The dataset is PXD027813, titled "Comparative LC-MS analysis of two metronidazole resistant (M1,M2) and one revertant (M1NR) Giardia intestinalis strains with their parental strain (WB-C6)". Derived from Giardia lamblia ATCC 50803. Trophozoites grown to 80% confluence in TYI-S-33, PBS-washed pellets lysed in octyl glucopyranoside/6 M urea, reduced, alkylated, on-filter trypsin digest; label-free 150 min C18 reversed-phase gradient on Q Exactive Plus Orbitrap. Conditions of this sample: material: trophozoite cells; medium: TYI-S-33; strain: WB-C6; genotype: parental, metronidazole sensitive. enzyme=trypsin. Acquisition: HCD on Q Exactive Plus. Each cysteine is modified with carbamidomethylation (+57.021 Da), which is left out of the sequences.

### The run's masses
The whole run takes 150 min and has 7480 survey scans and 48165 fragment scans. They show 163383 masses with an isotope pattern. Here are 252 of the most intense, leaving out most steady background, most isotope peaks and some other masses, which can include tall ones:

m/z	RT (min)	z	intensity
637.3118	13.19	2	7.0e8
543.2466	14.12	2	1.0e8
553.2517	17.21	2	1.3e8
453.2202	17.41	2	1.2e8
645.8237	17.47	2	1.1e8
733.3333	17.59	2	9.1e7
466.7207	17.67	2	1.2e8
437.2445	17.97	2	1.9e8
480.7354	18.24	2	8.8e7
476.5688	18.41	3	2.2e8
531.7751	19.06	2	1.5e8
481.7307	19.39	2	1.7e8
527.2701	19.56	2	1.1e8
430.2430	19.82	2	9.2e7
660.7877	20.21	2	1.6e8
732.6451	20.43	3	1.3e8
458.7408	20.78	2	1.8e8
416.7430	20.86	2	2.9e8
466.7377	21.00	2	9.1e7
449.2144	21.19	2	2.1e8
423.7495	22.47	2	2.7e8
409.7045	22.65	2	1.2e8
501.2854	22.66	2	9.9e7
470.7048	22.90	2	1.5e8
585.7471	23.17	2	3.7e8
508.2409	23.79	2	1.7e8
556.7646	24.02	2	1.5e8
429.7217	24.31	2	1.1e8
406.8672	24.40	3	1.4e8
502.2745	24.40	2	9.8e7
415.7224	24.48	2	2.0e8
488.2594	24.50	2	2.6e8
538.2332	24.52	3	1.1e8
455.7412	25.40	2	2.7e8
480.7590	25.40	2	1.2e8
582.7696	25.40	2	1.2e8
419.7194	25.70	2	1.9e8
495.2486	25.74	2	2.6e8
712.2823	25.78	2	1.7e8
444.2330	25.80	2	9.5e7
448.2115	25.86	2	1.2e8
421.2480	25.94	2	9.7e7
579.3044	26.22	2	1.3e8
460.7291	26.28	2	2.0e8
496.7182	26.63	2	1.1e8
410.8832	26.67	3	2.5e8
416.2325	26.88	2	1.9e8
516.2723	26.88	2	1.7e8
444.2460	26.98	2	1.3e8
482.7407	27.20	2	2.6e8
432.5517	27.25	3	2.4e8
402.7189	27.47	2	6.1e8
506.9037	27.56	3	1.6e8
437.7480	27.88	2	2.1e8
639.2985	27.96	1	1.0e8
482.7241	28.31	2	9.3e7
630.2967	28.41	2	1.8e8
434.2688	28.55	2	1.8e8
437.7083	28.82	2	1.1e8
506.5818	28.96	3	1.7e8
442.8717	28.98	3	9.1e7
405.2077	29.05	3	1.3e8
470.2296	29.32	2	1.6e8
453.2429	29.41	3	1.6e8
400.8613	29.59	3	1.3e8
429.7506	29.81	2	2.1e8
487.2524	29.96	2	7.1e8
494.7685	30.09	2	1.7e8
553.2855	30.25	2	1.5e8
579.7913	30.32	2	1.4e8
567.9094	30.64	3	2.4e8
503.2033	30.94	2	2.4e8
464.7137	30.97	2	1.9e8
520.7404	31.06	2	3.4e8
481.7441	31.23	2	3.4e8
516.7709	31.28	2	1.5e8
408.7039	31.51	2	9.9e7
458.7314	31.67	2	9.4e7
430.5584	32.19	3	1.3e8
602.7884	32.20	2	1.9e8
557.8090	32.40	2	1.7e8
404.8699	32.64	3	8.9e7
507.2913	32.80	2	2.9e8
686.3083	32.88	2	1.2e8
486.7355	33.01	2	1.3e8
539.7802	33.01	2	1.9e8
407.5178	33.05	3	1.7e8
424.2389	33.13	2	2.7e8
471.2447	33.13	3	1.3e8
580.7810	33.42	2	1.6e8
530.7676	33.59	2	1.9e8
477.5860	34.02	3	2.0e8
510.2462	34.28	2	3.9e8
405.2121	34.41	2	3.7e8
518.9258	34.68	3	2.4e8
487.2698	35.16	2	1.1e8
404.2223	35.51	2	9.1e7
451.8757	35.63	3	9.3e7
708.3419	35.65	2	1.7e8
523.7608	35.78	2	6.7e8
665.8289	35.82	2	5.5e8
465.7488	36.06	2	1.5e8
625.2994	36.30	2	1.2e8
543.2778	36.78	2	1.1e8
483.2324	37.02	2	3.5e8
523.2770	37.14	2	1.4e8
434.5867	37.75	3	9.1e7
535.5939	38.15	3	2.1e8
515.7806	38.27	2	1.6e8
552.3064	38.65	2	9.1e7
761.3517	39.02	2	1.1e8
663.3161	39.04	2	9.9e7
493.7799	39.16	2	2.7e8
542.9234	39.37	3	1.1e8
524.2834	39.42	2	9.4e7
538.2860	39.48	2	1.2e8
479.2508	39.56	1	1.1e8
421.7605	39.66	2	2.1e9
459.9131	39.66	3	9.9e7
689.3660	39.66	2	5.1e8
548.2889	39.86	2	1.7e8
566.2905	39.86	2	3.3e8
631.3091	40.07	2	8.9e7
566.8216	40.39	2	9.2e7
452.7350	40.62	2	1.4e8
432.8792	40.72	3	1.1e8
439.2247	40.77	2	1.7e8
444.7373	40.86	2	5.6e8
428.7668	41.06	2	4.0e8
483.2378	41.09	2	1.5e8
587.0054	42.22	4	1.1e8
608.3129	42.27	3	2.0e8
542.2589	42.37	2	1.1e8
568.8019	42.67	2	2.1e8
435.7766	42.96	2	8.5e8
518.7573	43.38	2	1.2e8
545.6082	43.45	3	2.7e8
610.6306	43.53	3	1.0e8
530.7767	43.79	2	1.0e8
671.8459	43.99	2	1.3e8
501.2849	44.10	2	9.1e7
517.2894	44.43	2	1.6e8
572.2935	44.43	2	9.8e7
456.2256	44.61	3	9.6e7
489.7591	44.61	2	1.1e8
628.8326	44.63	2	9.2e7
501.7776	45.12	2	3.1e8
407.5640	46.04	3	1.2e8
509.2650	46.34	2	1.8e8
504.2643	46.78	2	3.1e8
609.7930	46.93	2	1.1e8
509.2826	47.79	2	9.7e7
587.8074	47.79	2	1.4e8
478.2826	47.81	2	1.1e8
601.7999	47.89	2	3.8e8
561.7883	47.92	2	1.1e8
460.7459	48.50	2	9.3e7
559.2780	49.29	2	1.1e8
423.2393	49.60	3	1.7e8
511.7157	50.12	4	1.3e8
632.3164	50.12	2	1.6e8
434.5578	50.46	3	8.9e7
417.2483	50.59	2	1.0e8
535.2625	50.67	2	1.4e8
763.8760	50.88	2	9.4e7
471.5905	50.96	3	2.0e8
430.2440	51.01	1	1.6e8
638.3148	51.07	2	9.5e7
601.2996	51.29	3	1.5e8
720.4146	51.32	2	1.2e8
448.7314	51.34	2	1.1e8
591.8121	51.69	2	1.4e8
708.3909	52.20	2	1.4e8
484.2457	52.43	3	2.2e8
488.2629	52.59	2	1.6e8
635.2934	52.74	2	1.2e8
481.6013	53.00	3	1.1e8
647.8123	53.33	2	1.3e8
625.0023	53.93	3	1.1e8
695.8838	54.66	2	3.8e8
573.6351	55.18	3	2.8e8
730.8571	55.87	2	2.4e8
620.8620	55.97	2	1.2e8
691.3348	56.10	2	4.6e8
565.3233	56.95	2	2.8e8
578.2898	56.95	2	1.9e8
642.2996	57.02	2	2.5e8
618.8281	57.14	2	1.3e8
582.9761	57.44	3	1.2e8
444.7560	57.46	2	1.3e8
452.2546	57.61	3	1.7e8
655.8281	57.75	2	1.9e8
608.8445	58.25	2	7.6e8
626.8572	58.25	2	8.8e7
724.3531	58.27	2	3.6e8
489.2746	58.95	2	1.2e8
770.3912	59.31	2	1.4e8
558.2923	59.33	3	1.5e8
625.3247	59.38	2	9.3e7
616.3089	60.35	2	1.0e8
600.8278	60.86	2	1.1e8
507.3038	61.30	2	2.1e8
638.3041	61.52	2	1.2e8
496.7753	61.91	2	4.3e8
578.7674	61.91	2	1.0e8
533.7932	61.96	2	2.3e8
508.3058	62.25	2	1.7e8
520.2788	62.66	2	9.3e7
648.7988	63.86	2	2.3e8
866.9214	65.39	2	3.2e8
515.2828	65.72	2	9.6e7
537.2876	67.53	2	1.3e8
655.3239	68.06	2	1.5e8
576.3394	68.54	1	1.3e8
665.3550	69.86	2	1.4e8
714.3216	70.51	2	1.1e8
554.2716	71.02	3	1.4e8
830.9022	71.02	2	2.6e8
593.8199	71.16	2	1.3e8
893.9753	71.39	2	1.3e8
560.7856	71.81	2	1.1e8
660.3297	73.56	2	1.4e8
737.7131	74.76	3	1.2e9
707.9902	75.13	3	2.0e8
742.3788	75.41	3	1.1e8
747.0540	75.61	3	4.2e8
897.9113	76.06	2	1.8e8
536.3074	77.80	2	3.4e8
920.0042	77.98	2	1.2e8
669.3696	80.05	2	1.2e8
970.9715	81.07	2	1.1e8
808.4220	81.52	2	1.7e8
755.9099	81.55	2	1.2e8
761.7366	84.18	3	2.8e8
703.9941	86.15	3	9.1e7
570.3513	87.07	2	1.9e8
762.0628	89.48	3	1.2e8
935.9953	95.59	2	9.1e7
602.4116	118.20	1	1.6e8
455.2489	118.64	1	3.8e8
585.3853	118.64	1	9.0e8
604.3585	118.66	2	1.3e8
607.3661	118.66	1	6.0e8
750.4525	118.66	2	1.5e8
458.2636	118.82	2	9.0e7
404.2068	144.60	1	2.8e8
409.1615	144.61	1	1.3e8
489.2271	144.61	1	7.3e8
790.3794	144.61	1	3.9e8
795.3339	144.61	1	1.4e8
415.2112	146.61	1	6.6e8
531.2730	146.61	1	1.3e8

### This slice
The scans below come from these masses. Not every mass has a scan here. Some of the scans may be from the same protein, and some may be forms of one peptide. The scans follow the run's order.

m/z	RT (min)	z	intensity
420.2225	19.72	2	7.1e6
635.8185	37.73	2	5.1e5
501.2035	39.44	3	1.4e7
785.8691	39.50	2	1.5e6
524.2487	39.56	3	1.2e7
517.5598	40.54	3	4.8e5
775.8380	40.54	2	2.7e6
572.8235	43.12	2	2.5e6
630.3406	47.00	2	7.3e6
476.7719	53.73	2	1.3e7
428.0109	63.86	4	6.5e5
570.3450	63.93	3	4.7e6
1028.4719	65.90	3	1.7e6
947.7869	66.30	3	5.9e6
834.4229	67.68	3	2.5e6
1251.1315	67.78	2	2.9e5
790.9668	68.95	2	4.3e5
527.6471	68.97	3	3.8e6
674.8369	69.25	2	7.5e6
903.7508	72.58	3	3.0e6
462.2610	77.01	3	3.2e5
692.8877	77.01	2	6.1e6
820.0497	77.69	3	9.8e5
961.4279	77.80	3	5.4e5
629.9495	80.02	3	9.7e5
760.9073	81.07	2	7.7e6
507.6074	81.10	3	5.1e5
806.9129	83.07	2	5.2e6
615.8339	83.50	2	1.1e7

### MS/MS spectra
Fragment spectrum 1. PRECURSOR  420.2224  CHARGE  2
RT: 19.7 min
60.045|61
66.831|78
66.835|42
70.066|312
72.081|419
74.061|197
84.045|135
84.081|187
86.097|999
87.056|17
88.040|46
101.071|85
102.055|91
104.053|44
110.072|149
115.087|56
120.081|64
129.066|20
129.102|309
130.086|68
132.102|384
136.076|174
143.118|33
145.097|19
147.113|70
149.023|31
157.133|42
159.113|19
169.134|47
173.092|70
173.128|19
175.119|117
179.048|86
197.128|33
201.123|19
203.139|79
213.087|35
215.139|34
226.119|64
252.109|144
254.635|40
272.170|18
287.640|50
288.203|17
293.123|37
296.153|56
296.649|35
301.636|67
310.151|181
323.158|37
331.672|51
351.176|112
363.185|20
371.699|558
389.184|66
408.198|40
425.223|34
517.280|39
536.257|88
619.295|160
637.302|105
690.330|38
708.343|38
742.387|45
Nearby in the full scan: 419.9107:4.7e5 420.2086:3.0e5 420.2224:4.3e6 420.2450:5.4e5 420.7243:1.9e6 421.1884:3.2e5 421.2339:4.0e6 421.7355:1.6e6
Best hit: NHVGQTAL [98%]
Source protein: Ankyrin repeat protein 1 (GL50803_0017585, A8B4Q4)
Fragment assignments: 72.081 -> Imm-V, 74.061 -> Imm-T, 84.045 -> Imm-Q-NH3, 86.097 -> Imm-L/I, 87.056 -> a1, 101.071 -> Imm-Q, 110.072 -> Imm-H, 132.102 -> y1, 145.097 -> TA-CO internal, 173.092 -> TA internal, 203.139 -> y2, 252.109 -> b2, 310.151 -> b6-H2O 2+, 351.176 -> b3, 408.198 -> b4, 536.257 -> b5, 619.295 -> b6-H2O, 637.302 -> b6, 690.330 -> b7-H2O, 708.343 -> b7

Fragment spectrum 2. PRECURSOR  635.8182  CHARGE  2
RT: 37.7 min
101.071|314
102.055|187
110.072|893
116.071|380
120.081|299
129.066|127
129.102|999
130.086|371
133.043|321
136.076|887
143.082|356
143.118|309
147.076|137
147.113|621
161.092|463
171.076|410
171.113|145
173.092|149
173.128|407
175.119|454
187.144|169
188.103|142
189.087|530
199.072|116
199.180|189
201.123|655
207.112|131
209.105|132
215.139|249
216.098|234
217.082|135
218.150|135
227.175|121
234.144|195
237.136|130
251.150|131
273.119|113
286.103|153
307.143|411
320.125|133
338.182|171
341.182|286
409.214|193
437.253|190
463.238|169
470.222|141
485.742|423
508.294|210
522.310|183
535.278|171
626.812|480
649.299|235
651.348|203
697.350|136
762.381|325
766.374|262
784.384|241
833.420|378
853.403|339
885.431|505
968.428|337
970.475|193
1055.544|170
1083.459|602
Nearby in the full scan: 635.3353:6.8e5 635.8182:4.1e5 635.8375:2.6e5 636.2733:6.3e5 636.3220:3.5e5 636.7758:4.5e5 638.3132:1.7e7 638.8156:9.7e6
Best hit: QSGITSSFTQSK [99%]
Source protein: Ankyrin repeat protein 1 (GL50803_0017585, A8B4Q4)
Fragment assignments: 101.071 -> a1, 120.081 -> Imm-F, 129.102 -> y1-H2O, 130.086 -> y1-NH3, 147.113 -> y1, 188.103 -> a2, 199.072 -> b2-NH3, 216.098 -> b2, 234.144 -> y2, 273.119 -> b3, 470.222 -> b5-NH3, 626.812 -> precursor-H2O 2+, 697.350 -> y6, 766.374 -> y7-H2O, 784.384 -> y7, 885.431 -> y8, 1055.544 -> y10

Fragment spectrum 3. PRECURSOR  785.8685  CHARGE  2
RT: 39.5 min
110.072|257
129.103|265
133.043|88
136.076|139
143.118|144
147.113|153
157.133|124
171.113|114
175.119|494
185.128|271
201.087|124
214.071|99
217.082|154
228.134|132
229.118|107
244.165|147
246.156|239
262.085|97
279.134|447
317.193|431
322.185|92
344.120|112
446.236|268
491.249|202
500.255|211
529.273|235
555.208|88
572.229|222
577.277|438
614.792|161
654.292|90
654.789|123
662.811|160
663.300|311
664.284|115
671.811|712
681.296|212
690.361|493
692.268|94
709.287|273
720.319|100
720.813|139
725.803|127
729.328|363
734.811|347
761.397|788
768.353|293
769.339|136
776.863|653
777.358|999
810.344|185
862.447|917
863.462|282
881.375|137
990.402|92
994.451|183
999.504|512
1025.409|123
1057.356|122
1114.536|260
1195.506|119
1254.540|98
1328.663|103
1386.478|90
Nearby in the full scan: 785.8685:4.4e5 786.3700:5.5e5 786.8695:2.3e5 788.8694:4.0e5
Best hit: LDNNDHTALMEAAR [99%]
Source protein: Ankyrin repeat protein 1 (GL50803_0017585, A8B4Q4)
Fragment assignments: 110.072 -> Imm-H, 157.133 -> AL-CO internal, 175.119 -> y1, 185.128 -> AL internal, 201.087 -> EA internal, 229.118 -> b2, 246.156 -> y2, 317.193 -> y3, 344.120 -> DNN internal, 446.236 -> y4, 491.249 -> y9-H2O 2+, 500.255 -> y9 2+, 555.208 -> b5-NH3, 572.229 -> b5, 577.277 -> y5, 614.792 -> y11 2+, 654.292 -> b12-H2O 2+, 654.789 -> b12-H2O 2+ iso1, 662.811 -> y12-H2O 2+, 663.300 -> b12 2+, 671.811 -> y12 2+, 681.296 -> a6, 690.361 -> y6, 692.268 -> b6-NH3, 709.287 -> b6, 720.319 -> y13-H2O 2+, 720.813 -> y13-NH3 2+, 729.328 -> y13 2+, 761.397 -> y7, 776.863 -> precursor-H2O 2+, 777.358 -> precursor-NH3 2+, 810.344 -> b7, 862.447 -> y8, 881.375 -> b8, 994.451 -> b9, 999.504 -> y9, 1114.536 -> y10, 1254.540 -> b11

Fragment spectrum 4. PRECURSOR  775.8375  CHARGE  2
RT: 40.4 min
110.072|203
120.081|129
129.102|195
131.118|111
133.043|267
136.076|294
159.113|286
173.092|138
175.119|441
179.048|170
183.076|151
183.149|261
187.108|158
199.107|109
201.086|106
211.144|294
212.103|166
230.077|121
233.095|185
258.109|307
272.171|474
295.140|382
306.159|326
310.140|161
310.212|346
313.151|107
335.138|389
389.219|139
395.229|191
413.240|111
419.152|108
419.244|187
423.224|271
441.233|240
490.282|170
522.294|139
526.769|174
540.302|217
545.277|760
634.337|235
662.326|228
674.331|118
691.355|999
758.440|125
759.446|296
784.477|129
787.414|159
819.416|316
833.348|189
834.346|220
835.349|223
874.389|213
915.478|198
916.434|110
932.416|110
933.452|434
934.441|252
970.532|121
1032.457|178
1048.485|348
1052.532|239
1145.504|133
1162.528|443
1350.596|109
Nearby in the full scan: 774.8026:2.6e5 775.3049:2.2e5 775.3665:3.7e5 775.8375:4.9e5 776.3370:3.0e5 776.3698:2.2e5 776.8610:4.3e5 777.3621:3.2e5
Best hit: EAGMNDNQGGSALMR [99%]
Source protein: Ankyrin repeat protein 1 (GL50803_0017585, A8B4Q4)
Fragment assignments: 173.092 -> a2, 175.119 -> y1, 183.076 -> b2-H2O, 201.086 -> b2, 258.109 -> b3, 306.159 -> y2, 419.244 -> y3, 490.282 -> y4, 634.337 -> y6, 674.331 -> y7-NH3, 691.355 -> y7, 819.416 -> y8, 916.434 -> y9-NH3, 933.452 -> y9, 1048.485 -> y10, 1145.504 -> y11-NH3, 1162.528 -> y11, 1350.596 -> y13

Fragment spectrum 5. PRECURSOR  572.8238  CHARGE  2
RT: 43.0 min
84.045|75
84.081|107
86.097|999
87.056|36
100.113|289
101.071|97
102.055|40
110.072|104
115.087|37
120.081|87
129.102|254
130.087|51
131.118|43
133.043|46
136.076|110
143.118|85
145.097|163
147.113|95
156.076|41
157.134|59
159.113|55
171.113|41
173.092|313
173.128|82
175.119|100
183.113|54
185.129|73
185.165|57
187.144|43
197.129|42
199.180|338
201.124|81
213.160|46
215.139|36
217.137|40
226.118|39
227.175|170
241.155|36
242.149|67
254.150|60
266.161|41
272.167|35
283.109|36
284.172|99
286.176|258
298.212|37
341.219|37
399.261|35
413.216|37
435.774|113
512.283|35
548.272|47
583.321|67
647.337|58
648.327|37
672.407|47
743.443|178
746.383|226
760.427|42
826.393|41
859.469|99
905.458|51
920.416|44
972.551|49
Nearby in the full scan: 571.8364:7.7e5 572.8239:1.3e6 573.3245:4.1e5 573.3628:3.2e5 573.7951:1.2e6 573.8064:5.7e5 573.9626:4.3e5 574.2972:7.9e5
Best hit: TALIYAVEHK [99%]
Source protein: Ankyrin repeat protein 1 (GL50803_0017585, A8B4Q4)
Fragment assignments: 84.045 -> Imm-E-H2O, 84.081 -> Imm-K-NH3, 86.097 -> Imm-L/I, 102.055 -> Imm-E, 110.072 -> Imm-H, 129.102 -> y1-H2O, 130.087 -> y1-NH3, 136.076 -> Imm-Y, 143.118 -> AV-CO internal, 145.097 -> a2, 147.113 -> y1, 157.134 -> AL-CO internal, 171.113 -> AV internal, 173.092 -> b2, 185.129 -> AL internal, 199.180 -> LI-CO internal, 227.175 -> LI internal, 266.161 -> y2-H2O, 284.172 -> y2, 286.176 -> b3, 298.212 -> ALI internal, 399.261 -> b4, 413.216 -> y3, 512.283 -> y4, 583.321 -> y5, 746.383 -> y6, 859.469 -> y7, 972.551 -> y8

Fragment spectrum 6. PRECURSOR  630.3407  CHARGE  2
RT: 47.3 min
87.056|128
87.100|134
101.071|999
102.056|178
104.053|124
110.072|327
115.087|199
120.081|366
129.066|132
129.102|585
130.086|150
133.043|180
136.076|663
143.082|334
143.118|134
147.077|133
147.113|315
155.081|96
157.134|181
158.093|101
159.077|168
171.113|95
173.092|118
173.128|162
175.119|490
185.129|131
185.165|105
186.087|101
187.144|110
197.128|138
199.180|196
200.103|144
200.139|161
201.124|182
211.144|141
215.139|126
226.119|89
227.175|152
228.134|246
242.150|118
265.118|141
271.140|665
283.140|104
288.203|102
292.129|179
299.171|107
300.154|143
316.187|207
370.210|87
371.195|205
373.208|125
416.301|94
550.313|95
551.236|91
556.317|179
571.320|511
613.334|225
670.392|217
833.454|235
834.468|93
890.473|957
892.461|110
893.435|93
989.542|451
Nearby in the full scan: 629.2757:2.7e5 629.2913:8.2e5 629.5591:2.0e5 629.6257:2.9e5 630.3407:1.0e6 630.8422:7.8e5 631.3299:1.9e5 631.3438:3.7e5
Best hit: AAQVGYVPAVER [99%]
Source protein: Ankyrin repeat protein 1 (GL50803_0017585, A8B4Q4)
Fragment assignments: 101.071 -> Imm-Q, 102.056 -> Imm-E, 115.087 -> a2, 136.076 -> Imm-Y, 143.082 -> b2, 158.093 -> y1-NH3, 175.119 -> y1, 271.140 -> b3, 299.171 -> AQV internal, 300.154 -> AVE internal, 370.210 -> b4, 571.320 -> y5, 670.392 -> y6, 833.454 -> y7, 890.473 -> y8, 989.542 -> y9

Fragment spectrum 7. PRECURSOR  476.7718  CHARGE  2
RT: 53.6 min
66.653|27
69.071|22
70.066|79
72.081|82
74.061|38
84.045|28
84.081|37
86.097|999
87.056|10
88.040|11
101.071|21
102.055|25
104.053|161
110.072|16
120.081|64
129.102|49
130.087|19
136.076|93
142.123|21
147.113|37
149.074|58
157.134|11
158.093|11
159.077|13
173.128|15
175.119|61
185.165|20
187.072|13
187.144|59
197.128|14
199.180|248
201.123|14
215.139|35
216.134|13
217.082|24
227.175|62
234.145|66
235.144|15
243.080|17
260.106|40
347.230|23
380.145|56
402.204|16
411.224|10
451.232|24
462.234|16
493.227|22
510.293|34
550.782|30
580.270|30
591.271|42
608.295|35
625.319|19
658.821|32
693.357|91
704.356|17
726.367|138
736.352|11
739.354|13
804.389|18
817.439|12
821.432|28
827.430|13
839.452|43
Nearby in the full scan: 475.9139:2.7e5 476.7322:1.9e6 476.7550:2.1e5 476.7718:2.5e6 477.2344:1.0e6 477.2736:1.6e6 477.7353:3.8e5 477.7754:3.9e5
Best hit: ILTDYISK [99%]
Source protein: Ankyrin repeat protein 1 (GL50803_0017585, A8B4Q4)
Fragment assignments: 74.061 -> Imm-T, 84.081 -> Imm-K-NH3, 86.097 -> Imm-L/I, 88.040 -> Imm-D, 129.102 -> y1-H2O, 130.087 -> y1-NH3, 136.076 -> Imm-Y, 147.113 -> y1, 173.128 -> IS-CO internal, 187.144 -> LT-CO internal, 197.128 -> LT-H2O internal, 199.180 -> a2, 201.123 -> IS internal, 215.139 -> LT internal, 216.134 -> y2-H2O, 217.082 -> TD internal, 227.175 -> b2, 234.145 -> y2, 347.230 -> y3, 380.145 -> TDY internal, 411.224 -> y7-H2O 2+, 493.227 -> LTDY internal, 510.293 -> y4, 608.295 -> y5-NH3, 625.319 -> y5, 726.367 -> y6, 839.452 -> y7

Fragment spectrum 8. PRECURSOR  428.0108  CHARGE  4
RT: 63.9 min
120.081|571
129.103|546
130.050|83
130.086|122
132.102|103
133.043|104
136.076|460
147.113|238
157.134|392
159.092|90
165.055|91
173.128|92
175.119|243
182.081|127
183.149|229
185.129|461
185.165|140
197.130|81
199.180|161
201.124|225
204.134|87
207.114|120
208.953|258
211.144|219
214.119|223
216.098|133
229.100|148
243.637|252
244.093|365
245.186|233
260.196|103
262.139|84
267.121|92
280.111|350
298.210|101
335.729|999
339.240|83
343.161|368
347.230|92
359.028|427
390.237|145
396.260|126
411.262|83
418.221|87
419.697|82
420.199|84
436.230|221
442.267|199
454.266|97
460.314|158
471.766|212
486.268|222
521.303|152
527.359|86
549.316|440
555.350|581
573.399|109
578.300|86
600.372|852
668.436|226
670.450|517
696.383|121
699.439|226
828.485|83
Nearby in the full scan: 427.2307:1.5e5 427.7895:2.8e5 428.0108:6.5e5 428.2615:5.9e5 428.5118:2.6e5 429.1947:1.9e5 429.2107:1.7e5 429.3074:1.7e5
Best hit: KVVDLLVNEVPIKDK [99%]
Source protein: Ankyrin repeat protein 1 (GL50803_0017585, A8B4Q4)
Fragment assignments: 129.103 -> y1-H2O, 130.086 -> y1-NH3, 147.113 -> y1, 211.144 -> b2-NH3, 262.139 -> y2, 339.240 -> PIK internal, 343.161 -> VNE internal, 390.237 -> y3, 442.267 -> b4, 454.266 -> PIKD internal, 471.766 -> y8 2+, 521.303 -> y9 2+, 527.359 -> a5, 555.350 -> b5, 600.372 -> y5, 668.436 -> b6, 699.439 -> y6, 828.485 -> y7
Apparently also in the isolation window: LAPLISLK (2+), giving 185.129 -> b2, 260.196 -> y2, 347.230 -> y3, 460.314 -> y4, 573.399 -> y5, 670.450 -> y6

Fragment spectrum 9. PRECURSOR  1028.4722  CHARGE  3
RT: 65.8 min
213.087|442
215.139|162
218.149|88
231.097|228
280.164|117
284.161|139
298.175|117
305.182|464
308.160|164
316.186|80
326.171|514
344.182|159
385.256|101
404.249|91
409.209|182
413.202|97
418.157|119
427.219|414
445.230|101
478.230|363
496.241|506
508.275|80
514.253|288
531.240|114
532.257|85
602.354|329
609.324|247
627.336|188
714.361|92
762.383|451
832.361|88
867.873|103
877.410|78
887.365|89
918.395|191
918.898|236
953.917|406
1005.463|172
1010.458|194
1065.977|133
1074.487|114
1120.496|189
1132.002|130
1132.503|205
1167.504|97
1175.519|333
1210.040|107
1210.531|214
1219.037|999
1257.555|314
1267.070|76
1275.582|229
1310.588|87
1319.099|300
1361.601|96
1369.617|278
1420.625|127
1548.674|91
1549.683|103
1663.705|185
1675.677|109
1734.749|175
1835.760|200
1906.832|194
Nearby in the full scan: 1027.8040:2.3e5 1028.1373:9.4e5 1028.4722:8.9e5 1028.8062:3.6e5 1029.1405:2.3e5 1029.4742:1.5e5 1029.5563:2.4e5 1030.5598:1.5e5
Best hit: none found

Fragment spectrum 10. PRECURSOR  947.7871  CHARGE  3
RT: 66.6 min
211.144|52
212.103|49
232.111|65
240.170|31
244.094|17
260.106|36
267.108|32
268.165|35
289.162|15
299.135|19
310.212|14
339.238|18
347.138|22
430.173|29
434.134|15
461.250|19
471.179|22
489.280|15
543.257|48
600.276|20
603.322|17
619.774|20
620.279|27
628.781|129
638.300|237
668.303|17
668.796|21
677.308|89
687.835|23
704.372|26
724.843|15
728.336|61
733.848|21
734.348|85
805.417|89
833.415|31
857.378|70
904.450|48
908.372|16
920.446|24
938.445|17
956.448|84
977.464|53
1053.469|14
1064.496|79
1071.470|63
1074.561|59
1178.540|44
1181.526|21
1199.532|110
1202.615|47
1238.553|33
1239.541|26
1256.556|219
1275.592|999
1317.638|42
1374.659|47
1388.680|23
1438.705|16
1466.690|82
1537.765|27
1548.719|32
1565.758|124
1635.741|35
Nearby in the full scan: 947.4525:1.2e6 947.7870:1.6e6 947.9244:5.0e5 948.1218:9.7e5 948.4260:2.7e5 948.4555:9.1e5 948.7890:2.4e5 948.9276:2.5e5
Best hit: HEYLGQEVDQGPLVPNSGDTTNSLNR isolated at M+1 [99%]
Source protein: Ankyrin repeat protein 1 (GL50803_0017585, A8B4Q4)
Fragment assignments: 211.144 -> PL internal, 212.103 -> PN internal, 244.094 -> DQ internal, 267.108 -> b2, 268.165 -> GPL internal, 289.162 -> y2, 299.135 -> PNS internal, 310.212 -> PLV internal, 430.173 -> b3, 489.280 -> y4, 543.257 -> b4, 600.276 -> b5, 603.322 -> y5, 619.774 -> b11-H2O 2+, 620.279 -> b11-H2O 2+ iso1, 628.781 -> b11 2+, 638.300 -> y12 2+, 668.303 -> b12-H2O 2+, 668.796 -> b12-NH3 2+, 677.308 -> b12 2+, 687.835 -> y13 2+, 704.372 -> y6, 724.843 -> b13-H2O 2+, 728.336 -> b6, 733.848 -> b13 2+, 734.348 -> b13 2+ iso1, 805.417 -> y7, 857.378 -> b7, 920.446 -> y8, 938.445 -> b8-H2O, 956.448 -> b8, 977.464 -> y9, 1053.469 -> b9-H2O, 1064.496 -> y10, 1071.470 -> b9, 1178.540 -> y11, 1181.526 -> b10-H2O, 1199.532 -> b10, 1238.553 -> b11-H2O, 1256.556 -> b11, 1275.592 -> y12, 1374.659 -> y13, 1438.705 -> a13, 1466.690 -> b13, 1537.765 -> a14, 1548.719 -> b14-NH3, 1565.758 -> b14

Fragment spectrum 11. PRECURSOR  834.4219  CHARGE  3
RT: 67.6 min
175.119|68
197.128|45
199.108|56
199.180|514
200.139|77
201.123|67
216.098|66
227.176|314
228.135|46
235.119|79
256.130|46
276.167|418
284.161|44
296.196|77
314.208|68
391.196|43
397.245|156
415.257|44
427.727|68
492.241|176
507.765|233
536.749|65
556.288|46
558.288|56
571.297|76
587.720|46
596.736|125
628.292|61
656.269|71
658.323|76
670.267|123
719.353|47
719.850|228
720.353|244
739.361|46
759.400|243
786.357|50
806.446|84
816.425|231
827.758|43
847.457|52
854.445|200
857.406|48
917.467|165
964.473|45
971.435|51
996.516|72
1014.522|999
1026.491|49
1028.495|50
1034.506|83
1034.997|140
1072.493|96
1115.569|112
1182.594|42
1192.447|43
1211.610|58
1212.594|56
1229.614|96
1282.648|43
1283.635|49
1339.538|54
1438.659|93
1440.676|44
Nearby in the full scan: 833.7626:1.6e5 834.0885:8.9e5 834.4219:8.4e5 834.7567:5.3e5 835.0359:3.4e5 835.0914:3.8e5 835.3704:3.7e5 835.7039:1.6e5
Best hit: LISTPSSELNSAANTPTGPGITDTR isolated at M+1 [98%]
Source protein: Ankyrin repeat protein 1 (GL50803_0017585, A8B4Q4)
Fragment assignments: 175.119 -> y1, 199.108 -> TP internal, 199.180 -> a2, 200.139 -> LN-CO internal, 201.123 -> IS internal, 216.098 -> NT internal, 227.176 -> b2, 228.135 -> LN internal, 256.130 -> PTG internal, 276.167 -> y2, 296.196 -> b3-H2O, 314.208 -> b3, 391.196 -> y3, 397.245 -> b4-H2O, 415.257 -> b4, 492.241 -> y4, 507.765 -> y10 2+, 558.288 -> y11 2+, 628.292 -> PSSELN internal, 759.400 -> y7, 816.425 -> y8, 917.467 -> y9, 996.516 -> y10-H2O, 1014.522 -> y10, 1034.506 -> y21-H2O 2+, 1034.997 -> y21-NH3 2+, 1115.569 -> y11, 1182.594 -> b12-H2O, 1211.610 -> y12-H2O, 1212.594 -> y12-NH3, 1229.614 -> y12, 1282.648 -> y13-H2O, 1283.635 -> y13-NH3

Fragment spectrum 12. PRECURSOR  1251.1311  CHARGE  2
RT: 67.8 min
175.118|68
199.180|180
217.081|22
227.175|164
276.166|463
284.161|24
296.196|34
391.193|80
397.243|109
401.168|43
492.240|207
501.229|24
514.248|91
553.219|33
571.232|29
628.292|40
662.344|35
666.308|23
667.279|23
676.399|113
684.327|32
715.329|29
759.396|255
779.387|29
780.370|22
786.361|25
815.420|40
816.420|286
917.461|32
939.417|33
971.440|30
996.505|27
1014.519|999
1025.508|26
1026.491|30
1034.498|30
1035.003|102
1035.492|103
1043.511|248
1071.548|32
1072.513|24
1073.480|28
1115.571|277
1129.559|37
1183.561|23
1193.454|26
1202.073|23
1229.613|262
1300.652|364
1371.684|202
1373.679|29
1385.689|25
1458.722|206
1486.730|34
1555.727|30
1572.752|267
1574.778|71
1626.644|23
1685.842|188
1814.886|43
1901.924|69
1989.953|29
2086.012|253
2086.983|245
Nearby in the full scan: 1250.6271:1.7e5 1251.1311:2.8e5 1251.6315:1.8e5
Best hit: LISTPSSELNSAANTPTGPGITDTR isolated at M+1 [99%]
Source protein: Ankyrin repeat protein 1 (GL50803_0017585, A8B4Q4)
Fragment assignments: 175.118 -> y1, 199.180 -> a2, 217.081 -> SE internal, 227.175 -> b2, 276.166 -> y2, 296.196 -> b3-H2O, 391.193 -> y3, 397.243 -> b4-H2O, 401.168 -> PSSE internal, 492.240 -> y4, 514.248 -> PSSEL internal, 628.292 -> PSSELN internal, 662.344 -> y6, 759.396 -> y7, 815.420 -> b8, 816.420 -> y8, 917.461 -> y9, 996.505 -> y10-H2O, 1014.519 -> y10, 1025.508 -> b10-NH3, 1034.498 -> y21-H2O 2+, 1035.003 -> y21-NH3 2+, 1043.511 -> y21 2+, 1115.571 -> y11, 1129.559 -> b11, 1183.561 -> b12-NH3, 1229.613 -> y12, 1300.652 -> y13, 1371.684 -> y14, 1385.689 -> b14, 1458.722 -> y15, 1486.730 -> b15, 1555.727 -> y16-NH3, 1572.752 -> y16, 1685.842 -> y17, 1814.886 -> y18, 1901.924 -> y19, 2086.012 -> y21

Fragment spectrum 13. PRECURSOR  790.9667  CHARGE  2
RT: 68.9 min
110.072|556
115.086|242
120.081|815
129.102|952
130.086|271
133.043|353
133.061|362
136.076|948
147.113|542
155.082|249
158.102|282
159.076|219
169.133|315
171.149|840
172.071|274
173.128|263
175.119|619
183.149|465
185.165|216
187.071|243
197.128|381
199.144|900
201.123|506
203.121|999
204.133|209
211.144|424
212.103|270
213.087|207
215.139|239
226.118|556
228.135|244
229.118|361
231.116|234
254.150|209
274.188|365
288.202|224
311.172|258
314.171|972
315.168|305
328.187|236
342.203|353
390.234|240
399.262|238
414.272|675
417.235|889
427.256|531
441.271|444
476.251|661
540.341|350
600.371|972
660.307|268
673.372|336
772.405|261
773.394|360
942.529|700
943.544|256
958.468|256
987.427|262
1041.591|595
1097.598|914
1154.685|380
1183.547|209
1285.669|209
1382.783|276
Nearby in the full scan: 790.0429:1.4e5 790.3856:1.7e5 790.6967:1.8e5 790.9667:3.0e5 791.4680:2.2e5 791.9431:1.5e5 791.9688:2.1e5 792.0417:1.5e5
Compared with scan 8, the neutral mass is about 128.10 Da lighter. Shared peaks include scan 8's y1, y3 and y5. Moved by the same mass: that scan's b4 to 314.171 (b3 here), b5 to 427.256 (b4 here), b6 to 540.341 (b5 here).
Best hit: VVDLLVNEVPIKDK [99%]
Source protein: Ankyrin repeat protein 1 (GL50803_0017585, A8B4Q4)
Fragment assignments: 129.102 -> y1-H2O, 130.086 -> y1-NH3, 147.113 -> y1, 171.149 -> a2, 199.144 -> b2, 314.171 -> b3, 328.187 -> VDL internal, 342.203 -> DLL internal, 390.234 -> y3, 399.262 -> a4, 427.256 -> b4, 441.271 -> VDLL internal, 540.341 -> b5, 600.371 -> y5, 942.529 -> y8, 1041.591 -> y9, 1154.685 -> y10, 1382.783 -> y12

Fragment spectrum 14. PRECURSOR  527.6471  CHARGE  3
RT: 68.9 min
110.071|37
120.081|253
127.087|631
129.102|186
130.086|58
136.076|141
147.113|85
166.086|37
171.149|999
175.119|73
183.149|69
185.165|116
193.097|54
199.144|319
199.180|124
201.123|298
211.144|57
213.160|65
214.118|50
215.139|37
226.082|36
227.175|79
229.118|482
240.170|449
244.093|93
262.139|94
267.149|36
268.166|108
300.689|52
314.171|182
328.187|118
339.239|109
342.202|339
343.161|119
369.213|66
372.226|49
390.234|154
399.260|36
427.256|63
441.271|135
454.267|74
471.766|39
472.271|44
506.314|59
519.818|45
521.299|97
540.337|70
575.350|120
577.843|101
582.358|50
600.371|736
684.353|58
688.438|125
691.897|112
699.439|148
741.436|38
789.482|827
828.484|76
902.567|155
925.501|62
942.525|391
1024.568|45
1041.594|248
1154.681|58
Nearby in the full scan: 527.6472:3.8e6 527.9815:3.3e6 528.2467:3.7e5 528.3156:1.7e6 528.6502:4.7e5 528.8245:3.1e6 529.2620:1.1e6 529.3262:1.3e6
Same neutral mass as scan 13, in a different charge state and at about the same time. The peaks in common include scan 13's b4, b5, y1, y3, y5, y8, y9 and y10.
Best hit: VVDLLVNEVPIKDK [99%]
Source protein: Ankyrin repeat protein 1 (GL50803_0017585, A8B4Q4)
Fragment assignments: 129.102 -> y1-H2O, 130.086 -> y1-NH3, 147.113 -> y1, 171.149 -> a2, 183.149 -> PI-CO internal, 185.165 -> LV-CO internal, 199.144 -> b2, 199.180 -> LL-CO internal, 201.123 -> DL-CO internal, 211.144 -> PI internal, 213.160 -> LV internal, 214.118 -> VN internal, 226.082 -> NE-H2O internal, 227.175 -> LL internal, 229.118 -> DL internal, 244.093 -> NE internal, 262.139 -> y2, 300.689 -> y5 2+, 314.171 -> b3, 328.187 -> VDL internal, 339.239 -> PIK internal, 342.202 -> DLL internal, 343.161 -> VNE internal, 372.226 -> y3-H2O, 390.234 -> y3, 399.260 -> a4, 427.256 -> b4, 441.271 -> VDLL internal, 454.267 -> PIKD internal, 471.766 -> y8 2+, 472.271 -> y8 2+ iso1, 521.299 -> y9 2+, 540.337 -> b5, 577.843 -> y10 2+, 582.358 -> y5-H2O, 600.371 -> y5, 691.897 -> y12 2+, 699.439 -> y6, 741.436 -> y13 2+, 828.484 -> y7, 925.501 -> y8-NH3, 942.525 -> y8, 1024.568 -> y9-NH3, 1041.594 -> y9, 1154.681 -> y10

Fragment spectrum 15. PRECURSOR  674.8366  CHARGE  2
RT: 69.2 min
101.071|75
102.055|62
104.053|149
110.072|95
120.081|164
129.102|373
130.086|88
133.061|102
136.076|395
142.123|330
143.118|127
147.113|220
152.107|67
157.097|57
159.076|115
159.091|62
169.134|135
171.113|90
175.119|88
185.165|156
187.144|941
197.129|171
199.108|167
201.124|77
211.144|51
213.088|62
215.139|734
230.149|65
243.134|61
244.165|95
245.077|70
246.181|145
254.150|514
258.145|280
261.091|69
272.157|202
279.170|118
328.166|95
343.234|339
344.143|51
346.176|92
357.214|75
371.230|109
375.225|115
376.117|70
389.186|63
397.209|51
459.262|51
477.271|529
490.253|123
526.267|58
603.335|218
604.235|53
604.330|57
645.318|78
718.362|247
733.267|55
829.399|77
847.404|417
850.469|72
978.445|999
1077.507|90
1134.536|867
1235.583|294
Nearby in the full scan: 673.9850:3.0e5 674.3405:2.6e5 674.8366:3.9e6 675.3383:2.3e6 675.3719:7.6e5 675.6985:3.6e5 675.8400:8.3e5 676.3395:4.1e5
Best hit: ITGVMEDLDEVK [99%]
Source protein: Ankyrin repeat protein 1 (GL50803_0017585, A8B4Q4)
Fragment assignments: 102.055 -> Imm-E, 104.053 -> Imm-M, 129.102 -> y1-H2O, 130.086 -> y1-NH3, 147.113 -> y1, 157.097 -> GV internal, 159.076 -> TG internal, 187.144 -> a2, 197.129 -> b2-H2O, 215.139 -> b2, 244.165 -> a3, 245.077 -> ED internal, 246.181 -> y2, 254.150 -> b3-H2O, 258.145 -> TGV internal, 261.091 -> ME internal, 343.234 -> a4, 344.143 -> DLD internal, 357.214 -> y3-H2O, 371.230 -> b4, 375.225 -> y3, 376.117 -> MED internal, 389.186 -> TGVM internal, 490.253 -> y4, 603.335 -> y5, 718.362 -> y6, 829.399 -> y7-H2O, 847.404 -> y7, 978.445 -> y8, 1077.507 -> y9, 1134.536 -> y10, 1235.583 -> y11

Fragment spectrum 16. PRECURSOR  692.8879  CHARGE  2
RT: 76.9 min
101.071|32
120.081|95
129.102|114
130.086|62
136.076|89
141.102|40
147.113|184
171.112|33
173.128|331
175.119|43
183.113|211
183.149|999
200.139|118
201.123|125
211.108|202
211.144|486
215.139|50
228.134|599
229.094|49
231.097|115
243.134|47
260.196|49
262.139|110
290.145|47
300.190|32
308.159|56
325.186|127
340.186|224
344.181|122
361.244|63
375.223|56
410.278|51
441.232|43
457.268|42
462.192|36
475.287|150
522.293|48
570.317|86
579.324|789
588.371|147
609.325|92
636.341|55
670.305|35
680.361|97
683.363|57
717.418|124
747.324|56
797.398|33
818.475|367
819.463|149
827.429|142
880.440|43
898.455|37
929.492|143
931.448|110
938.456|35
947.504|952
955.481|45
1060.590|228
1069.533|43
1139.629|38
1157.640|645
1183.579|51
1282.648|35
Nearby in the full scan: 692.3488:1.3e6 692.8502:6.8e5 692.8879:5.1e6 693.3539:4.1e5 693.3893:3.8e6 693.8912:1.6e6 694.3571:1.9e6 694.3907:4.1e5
Best hit: INPIETEINTLK [99%]
Source protein: Ankyrin repeat protein 1 (GL50803_0017585, A8B4Q4)
Fragment assignments: 129.102 -> y1-H2O, 130.086 -> y1-NH3, 147.113 -> y1, 183.149 -> PI-CO internal, 200.139 -> a2, 211.108 -> b2-NH3, 211.144 -> PI internal, 215.139 -> TL internal, 228.134 -> b2, 231.097 -> ET internal, 243.134 -> IE internal, 260.196 -> y2, 308.159 -> b3-NH3, 325.186 -> b3, 340.186 -> PIE internal, 344.181 -> IET internal, 361.244 -> y3, 441.232 -> PIET internal, 475.287 -> y4, 570.317 -> y10-H2O 2+, 579.324 -> y10 2+, 588.371 -> y5, 636.341 -> y11 2+, 683.363 -> PIETEI internal, 717.418 -> y6, 797.398 -> b7, 929.492 -> y8-H2O, 947.504 -> y8, 1060.590 -> y9, 1139.629 -> y10-H2O, 1157.640 -> y10

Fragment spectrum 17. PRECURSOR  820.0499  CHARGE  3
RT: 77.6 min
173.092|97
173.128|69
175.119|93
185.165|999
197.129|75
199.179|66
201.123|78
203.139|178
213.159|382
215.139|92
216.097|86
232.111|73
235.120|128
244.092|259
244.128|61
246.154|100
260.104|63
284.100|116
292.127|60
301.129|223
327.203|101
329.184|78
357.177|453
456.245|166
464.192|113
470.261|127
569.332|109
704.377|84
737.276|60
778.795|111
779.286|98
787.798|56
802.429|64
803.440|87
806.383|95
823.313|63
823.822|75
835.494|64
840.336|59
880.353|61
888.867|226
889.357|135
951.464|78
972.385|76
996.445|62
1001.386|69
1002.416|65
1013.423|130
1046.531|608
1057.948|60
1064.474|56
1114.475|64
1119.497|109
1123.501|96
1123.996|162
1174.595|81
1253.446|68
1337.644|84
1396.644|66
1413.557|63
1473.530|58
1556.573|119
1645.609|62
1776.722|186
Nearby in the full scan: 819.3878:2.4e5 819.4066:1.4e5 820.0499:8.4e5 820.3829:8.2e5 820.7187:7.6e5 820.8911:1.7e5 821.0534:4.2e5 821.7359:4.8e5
Best hit: LVNELLPHEACYQDHDGYTAL [90%]
Source protein: Ankyrin repeat protein 1 (GL50803_0017585, A8B4Q4)
Fragment assignments: 185.165 -> a2, 203.139 -> y2, 213.159 -> b2, 327.203 -> b3, 357.177 -> NEL internal, 456.245 -> b4, 470.261 -> NELL internal, 569.332 -> b5, 840.336 -> y14 2+, 880.353 -> y15-NH3 2+, 888.867 -> y15 2+, 996.445 -> b17 2+, 1002.416 -> y9-NH3, 1057.948 -> y18-NH3 2+, 1114.475 -> y19-H2O 2+, 1119.497 -> b19-H2O 2+, 1123.501 -> y19 2+, 1123.996 -> y19 2+ iso1, 1413.557 -> y12, 1776.722 -> y15

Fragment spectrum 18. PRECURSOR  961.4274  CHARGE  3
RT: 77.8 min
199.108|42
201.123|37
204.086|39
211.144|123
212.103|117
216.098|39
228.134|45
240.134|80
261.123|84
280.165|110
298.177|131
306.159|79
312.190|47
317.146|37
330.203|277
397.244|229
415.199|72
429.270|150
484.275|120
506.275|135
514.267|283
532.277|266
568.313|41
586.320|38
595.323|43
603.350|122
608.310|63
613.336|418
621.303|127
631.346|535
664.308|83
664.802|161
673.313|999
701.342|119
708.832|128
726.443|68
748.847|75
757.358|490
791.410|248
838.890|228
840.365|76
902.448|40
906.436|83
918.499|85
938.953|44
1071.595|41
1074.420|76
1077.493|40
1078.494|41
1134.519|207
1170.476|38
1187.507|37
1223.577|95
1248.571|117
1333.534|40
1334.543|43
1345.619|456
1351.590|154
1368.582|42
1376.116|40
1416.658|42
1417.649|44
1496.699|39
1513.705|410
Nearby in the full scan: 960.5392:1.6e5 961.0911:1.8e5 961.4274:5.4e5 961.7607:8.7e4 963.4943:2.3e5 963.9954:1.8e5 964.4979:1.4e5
Best hit: GTSQNNNDSSSLYPAPNGGNDGLDSIMR isolated at M+1 [90%]
Source protein: Ankyrin repeat protein 1 (GL50803_0017585, A8B4Q4)
Fragment assignments: 201.123 -> SL internal, 212.103 -> PN internal, 216.098 -> SQ internal, 261.123 -> YP internal, 306.159 -> y2, 317.146 -> TSQ internal, 506.275 -> y4, 621.303 -> y5, 664.308 -> y13-H2O 2+, 664.802 -> y13-NH3 2+, 673.313 -> y13 2+, 708.832 -> y14 2+, 748.847 -> y15-NH3 2+, 757.358 -> y15 2+, 791.410 -> y7, 838.890 -> y16 2+, 906.436 -> y8, 938.953 -> y18 2+, 1074.420 -> b11-H2O, 1077.493 -> y10, 1078.494 -> y10 iso1, 1134.519 -> y11, 1248.571 -> y12, 1345.619 -> y13, 1368.582 -> b13, 1416.658 -> y14, 1513.705 -> y15

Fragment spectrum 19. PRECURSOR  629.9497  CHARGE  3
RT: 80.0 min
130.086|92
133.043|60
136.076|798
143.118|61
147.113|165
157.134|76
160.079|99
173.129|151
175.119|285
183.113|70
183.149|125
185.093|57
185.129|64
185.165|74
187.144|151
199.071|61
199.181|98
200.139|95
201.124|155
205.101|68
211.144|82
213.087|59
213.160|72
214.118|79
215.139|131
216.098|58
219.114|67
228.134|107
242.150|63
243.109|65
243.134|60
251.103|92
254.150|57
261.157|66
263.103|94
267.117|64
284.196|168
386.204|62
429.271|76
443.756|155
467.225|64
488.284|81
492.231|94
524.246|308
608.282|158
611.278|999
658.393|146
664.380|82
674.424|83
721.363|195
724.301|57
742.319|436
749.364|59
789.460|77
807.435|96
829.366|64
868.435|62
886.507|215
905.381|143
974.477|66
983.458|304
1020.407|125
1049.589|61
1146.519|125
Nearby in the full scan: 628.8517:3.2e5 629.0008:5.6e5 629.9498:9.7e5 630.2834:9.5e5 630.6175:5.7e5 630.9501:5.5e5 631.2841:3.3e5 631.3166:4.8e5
Best hit: LNGHDALFDYMSGYER [99%]
Source protein: Ankyrin repeat protein 1 (GL50803_0017585, A8B4Q4)
Fragment assignments: 136.076 -> Imm-Y, 157.134 -> AL-CO internal, 175.119 -> y1, 185.129 -> AL internal, 200.139 -> a2, 228.134 -> b2, 263.103 -> FD internal, 467.225 -> y3, 492.231 -> b9 2+, 524.246 -> y4, 608.282 -> b6, 611.278 -> y5, 721.363 -> b7, 742.319 -> y6, 868.435 -> b8, 905.381 -> y7, 983.458 -> b9, 1020.407 -> y8, 1146.519 -> b10

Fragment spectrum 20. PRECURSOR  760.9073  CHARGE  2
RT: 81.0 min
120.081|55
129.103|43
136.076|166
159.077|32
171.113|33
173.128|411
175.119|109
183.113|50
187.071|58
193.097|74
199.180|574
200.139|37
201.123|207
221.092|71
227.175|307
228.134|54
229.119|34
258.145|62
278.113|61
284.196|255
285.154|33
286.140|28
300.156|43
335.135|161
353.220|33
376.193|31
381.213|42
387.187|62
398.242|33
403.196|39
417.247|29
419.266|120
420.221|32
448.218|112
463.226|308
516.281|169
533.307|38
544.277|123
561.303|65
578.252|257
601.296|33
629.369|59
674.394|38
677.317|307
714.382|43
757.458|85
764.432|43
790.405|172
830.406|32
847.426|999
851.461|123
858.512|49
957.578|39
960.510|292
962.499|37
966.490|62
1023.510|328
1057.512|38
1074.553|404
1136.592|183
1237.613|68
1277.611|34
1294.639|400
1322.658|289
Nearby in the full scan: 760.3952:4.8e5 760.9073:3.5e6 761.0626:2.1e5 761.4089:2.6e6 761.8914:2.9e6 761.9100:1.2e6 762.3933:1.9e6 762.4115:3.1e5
Best hit: LLGYNLGLVDSSNR [99%]
Source protein: Ankyrin repeat protein 1 (GL50803_0017585, A8B4Q4)
Fragment assignments: 136.076 -> Imm-Y, 171.113 -> LG internal, 175.119 -> y1, 193.097 -> GY-CO internal, 199.180 -> a2, 200.139 -> NL-CO internal, 221.092 -> GY internal, 227.175 -> b2, 228.134 -> NL internal, 278.113 -> YN internal, 284.196 -> b3, 285.154 -> NLG internal, 335.135 -> GYN internal, 376.193 -> y3, 398.242 -> NLGL internal, 448.218 -> LGYN internal, 463.226 -> y4, 533.307 -> a5, 544.277 -> b5-NH3, 561.303 -> b5, 578.252 -> y5, 677.317 -> y6, 714.382 -> b7-NH3, 790.405 -> y7, 830.406 -> y8-NH3, 847.426 -> y8, 960.510 -> y9, 1074.553 -> y10, 1237.613 -> y11, 1277.611 -> y12-NH3, 1294.639 -> y12
Apparently also in the isolation window: TVGELGDSSFLLER (2+), giving 201.123 -> b2, 258.145 -> b3, 387.187 -> b4, 417.247 -> y3, 764.432 -> y6, 851.461 -> y7, 966.490 -> y8, 1023.510 -> y9, 1136.592 -> y10, 1322.658 -> y12

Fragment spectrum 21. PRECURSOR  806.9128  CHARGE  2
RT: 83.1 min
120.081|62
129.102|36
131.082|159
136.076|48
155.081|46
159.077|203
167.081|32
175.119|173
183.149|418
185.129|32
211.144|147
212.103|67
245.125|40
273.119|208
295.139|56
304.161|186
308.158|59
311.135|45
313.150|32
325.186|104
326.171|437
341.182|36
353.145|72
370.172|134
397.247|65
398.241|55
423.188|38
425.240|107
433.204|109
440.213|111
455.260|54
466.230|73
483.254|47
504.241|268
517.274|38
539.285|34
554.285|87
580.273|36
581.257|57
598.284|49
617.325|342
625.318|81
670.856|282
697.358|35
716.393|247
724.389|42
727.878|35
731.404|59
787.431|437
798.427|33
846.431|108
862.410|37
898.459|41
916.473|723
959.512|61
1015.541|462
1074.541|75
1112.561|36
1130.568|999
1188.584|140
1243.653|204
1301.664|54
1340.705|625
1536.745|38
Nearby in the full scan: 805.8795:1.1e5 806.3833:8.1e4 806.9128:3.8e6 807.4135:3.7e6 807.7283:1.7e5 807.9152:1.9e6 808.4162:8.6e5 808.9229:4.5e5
Best hit: SANPIDVEAVLAEER [99%]
Source protein: Ankyrin repeat protein 1 (GL50803_0017585, A8B4Q4)
Fragment assignments: 131.082 -> a2, 159.077 -> b2, 175.119 -> y1, 183.149 -> PI-CO internal, 185.129 -> LA internal, 211.144 -> PI internal, 212.103 -> NP internal, 245.125 -> a3, 273.119 -> b3, 304.161 -> y2, 325.186 -> NPI internal, 326.171 -> PID internal, 353.145 -> b4-NH3, 370.172 -> b4, 425.240 -> PIDV internal, 433.204 -> y3, 440.213 -> NPID internal, 455.260 -> a5, 466.230 -> b5-NH3, 483.254 -> b5, 504.241 -> y4, 554.285 -> PIDVE internal, 580.273 -> b6-H2O, 581.257 -> b6-NH3, 598.284 -> b6, 617.325 -> y5, 625.318 -> PIDVEA internal, 670.856 -> y12 2+, 716.393 -> y6, 727.878 -> y13 2+, 787.431 -> y7, 898.459 -> y8-H2O, 916.473 -> y8, 1015.541 -> y9, 1112.561 -> y10-H2O, 1130.568 -> y10, 1243.653 -> y11, 1340.705 -> y12
Apparently also in the isolation window: GPSALNDIDTIAEAAR (2+), giving 155.081 -> b2, 313.150 -> b4, 517.274 -> y5, 731.404 -> y7, 846.431 -> y8, 959.512 -> y9, 1074.541 -> y10, 1188.584 -> y11, 1301.664 -> y12

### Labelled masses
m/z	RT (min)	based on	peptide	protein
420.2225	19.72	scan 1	NHVGQTAL	Ankyrin repeat protein 1 (A8B4Q4)
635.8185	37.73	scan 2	QSGITSSFTQSK	Ankyrin repeat protein 1 (A8B4Q4)
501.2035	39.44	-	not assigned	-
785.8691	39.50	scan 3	LDNNDHTALMEAAR	Ankyrin repeat protein 1 (A8B4Q4)
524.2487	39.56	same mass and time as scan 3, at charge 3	LDNNDHTALMEAAR	Ankyrin repeat protein 1 (A8B4Q4)
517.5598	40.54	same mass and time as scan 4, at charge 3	EAGMNDNQGGSALMR	Ankyrin repeat protein 1 (A8B4Q4)
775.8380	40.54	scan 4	EAGMNDNQGGSALMR	Ankyrin repeat protein 1 (A8B4Q4)
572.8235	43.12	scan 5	TALIYAVEHK	Ankyrin repeat protein 1 (A8B4Q4)
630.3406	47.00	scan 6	AAQVGYVPAVER	Ankyrin repeat protein 1 (A8B4Q4)
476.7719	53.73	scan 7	ILTDYISK	Ankyrin repeat protein 1 (A8B4Q4)
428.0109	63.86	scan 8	KVVDLLVNEVPIKDK	Ankyrin repeat protein 1 (A8B4Q4)
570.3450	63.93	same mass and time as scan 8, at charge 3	KVVDLLVNEVPIKDK	Ankyrin repeat protein 1 (A8B4Q4)
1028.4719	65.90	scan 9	not assigned	-
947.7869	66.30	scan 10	HEYLGQEVDQGPLVPNSGDTTNSLNR isolated at M+1	Ankyrin repeat protein 1 (A8B4Q4)
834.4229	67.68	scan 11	LISTPSSELNSAANTPTGPGITDTR isolated at M+1	Ankyrin repeat protein 1 (A8B4Q4)
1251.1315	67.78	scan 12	LISTPSSELNSAANTPTGPGITDTR isolated at M+1	Ankyrin repeat protein 1 (A8B4Q4)
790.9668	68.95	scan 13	VVDLLVNEVPIKDK	Ankyrin repeat protein 1 (A8B4Q4)
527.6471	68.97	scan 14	VVDLLVNEVPIKDK	Ankyrin repeat protein 1 (A8B4Q4)
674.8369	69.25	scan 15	ITGVMEDLDEVK	Ankyrin repeat protein 1 (A8B4Q4)
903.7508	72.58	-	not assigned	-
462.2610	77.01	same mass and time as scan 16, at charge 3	INPIETEINTLK	Ankyrin repeat protein 1 (A8B4Q4)
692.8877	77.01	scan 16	INPIETEINTLK	Ankyrin repeat protein 1 (A8B4Q4)
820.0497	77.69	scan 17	LVNELLPHEACYQDHDGYTAL	Ankyrin repeat protein 1 (A8B4Q4)
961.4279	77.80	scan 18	GTSQNNNDSSSLYPAPNGGNDGLDSIMR isolated at M+1	Ankyrin repeat protein 1 (A8B4Q4)
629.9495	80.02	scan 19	LNGHDALFDYMSGYER	Ankyrin repeat protein 1 (A8B4Q4)
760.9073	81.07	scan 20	LLGYNLGLVDSSNR	Ankyrin repeat protein 1 (A8B4Q4)
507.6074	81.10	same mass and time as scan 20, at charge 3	LLGYNLGLVDSSNR	Ankyrin repeat protein 1 (A8B4Q4)
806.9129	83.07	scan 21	SANPIDVEAVLAEER	Ankyrin repeat protein 1 (A8B4Q4)
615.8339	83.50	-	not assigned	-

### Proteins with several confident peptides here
- Scans 1, 2, 3, 4, 5, 6, 7, 8, 10, 11, 12, 13, 14, 15, 16, 17, 18, 19, 20 and 21: 18 peptides of Ankyrin repeat protein 1 (GL50803_0017585, A8B4Q4). These scans cover residues 31-38, 103-138, 176-221, 230-244, 278-317, 337-361, 374-385, 442-455, 523-543, 562-576, 676-690 and 701-716 of its 718 residues.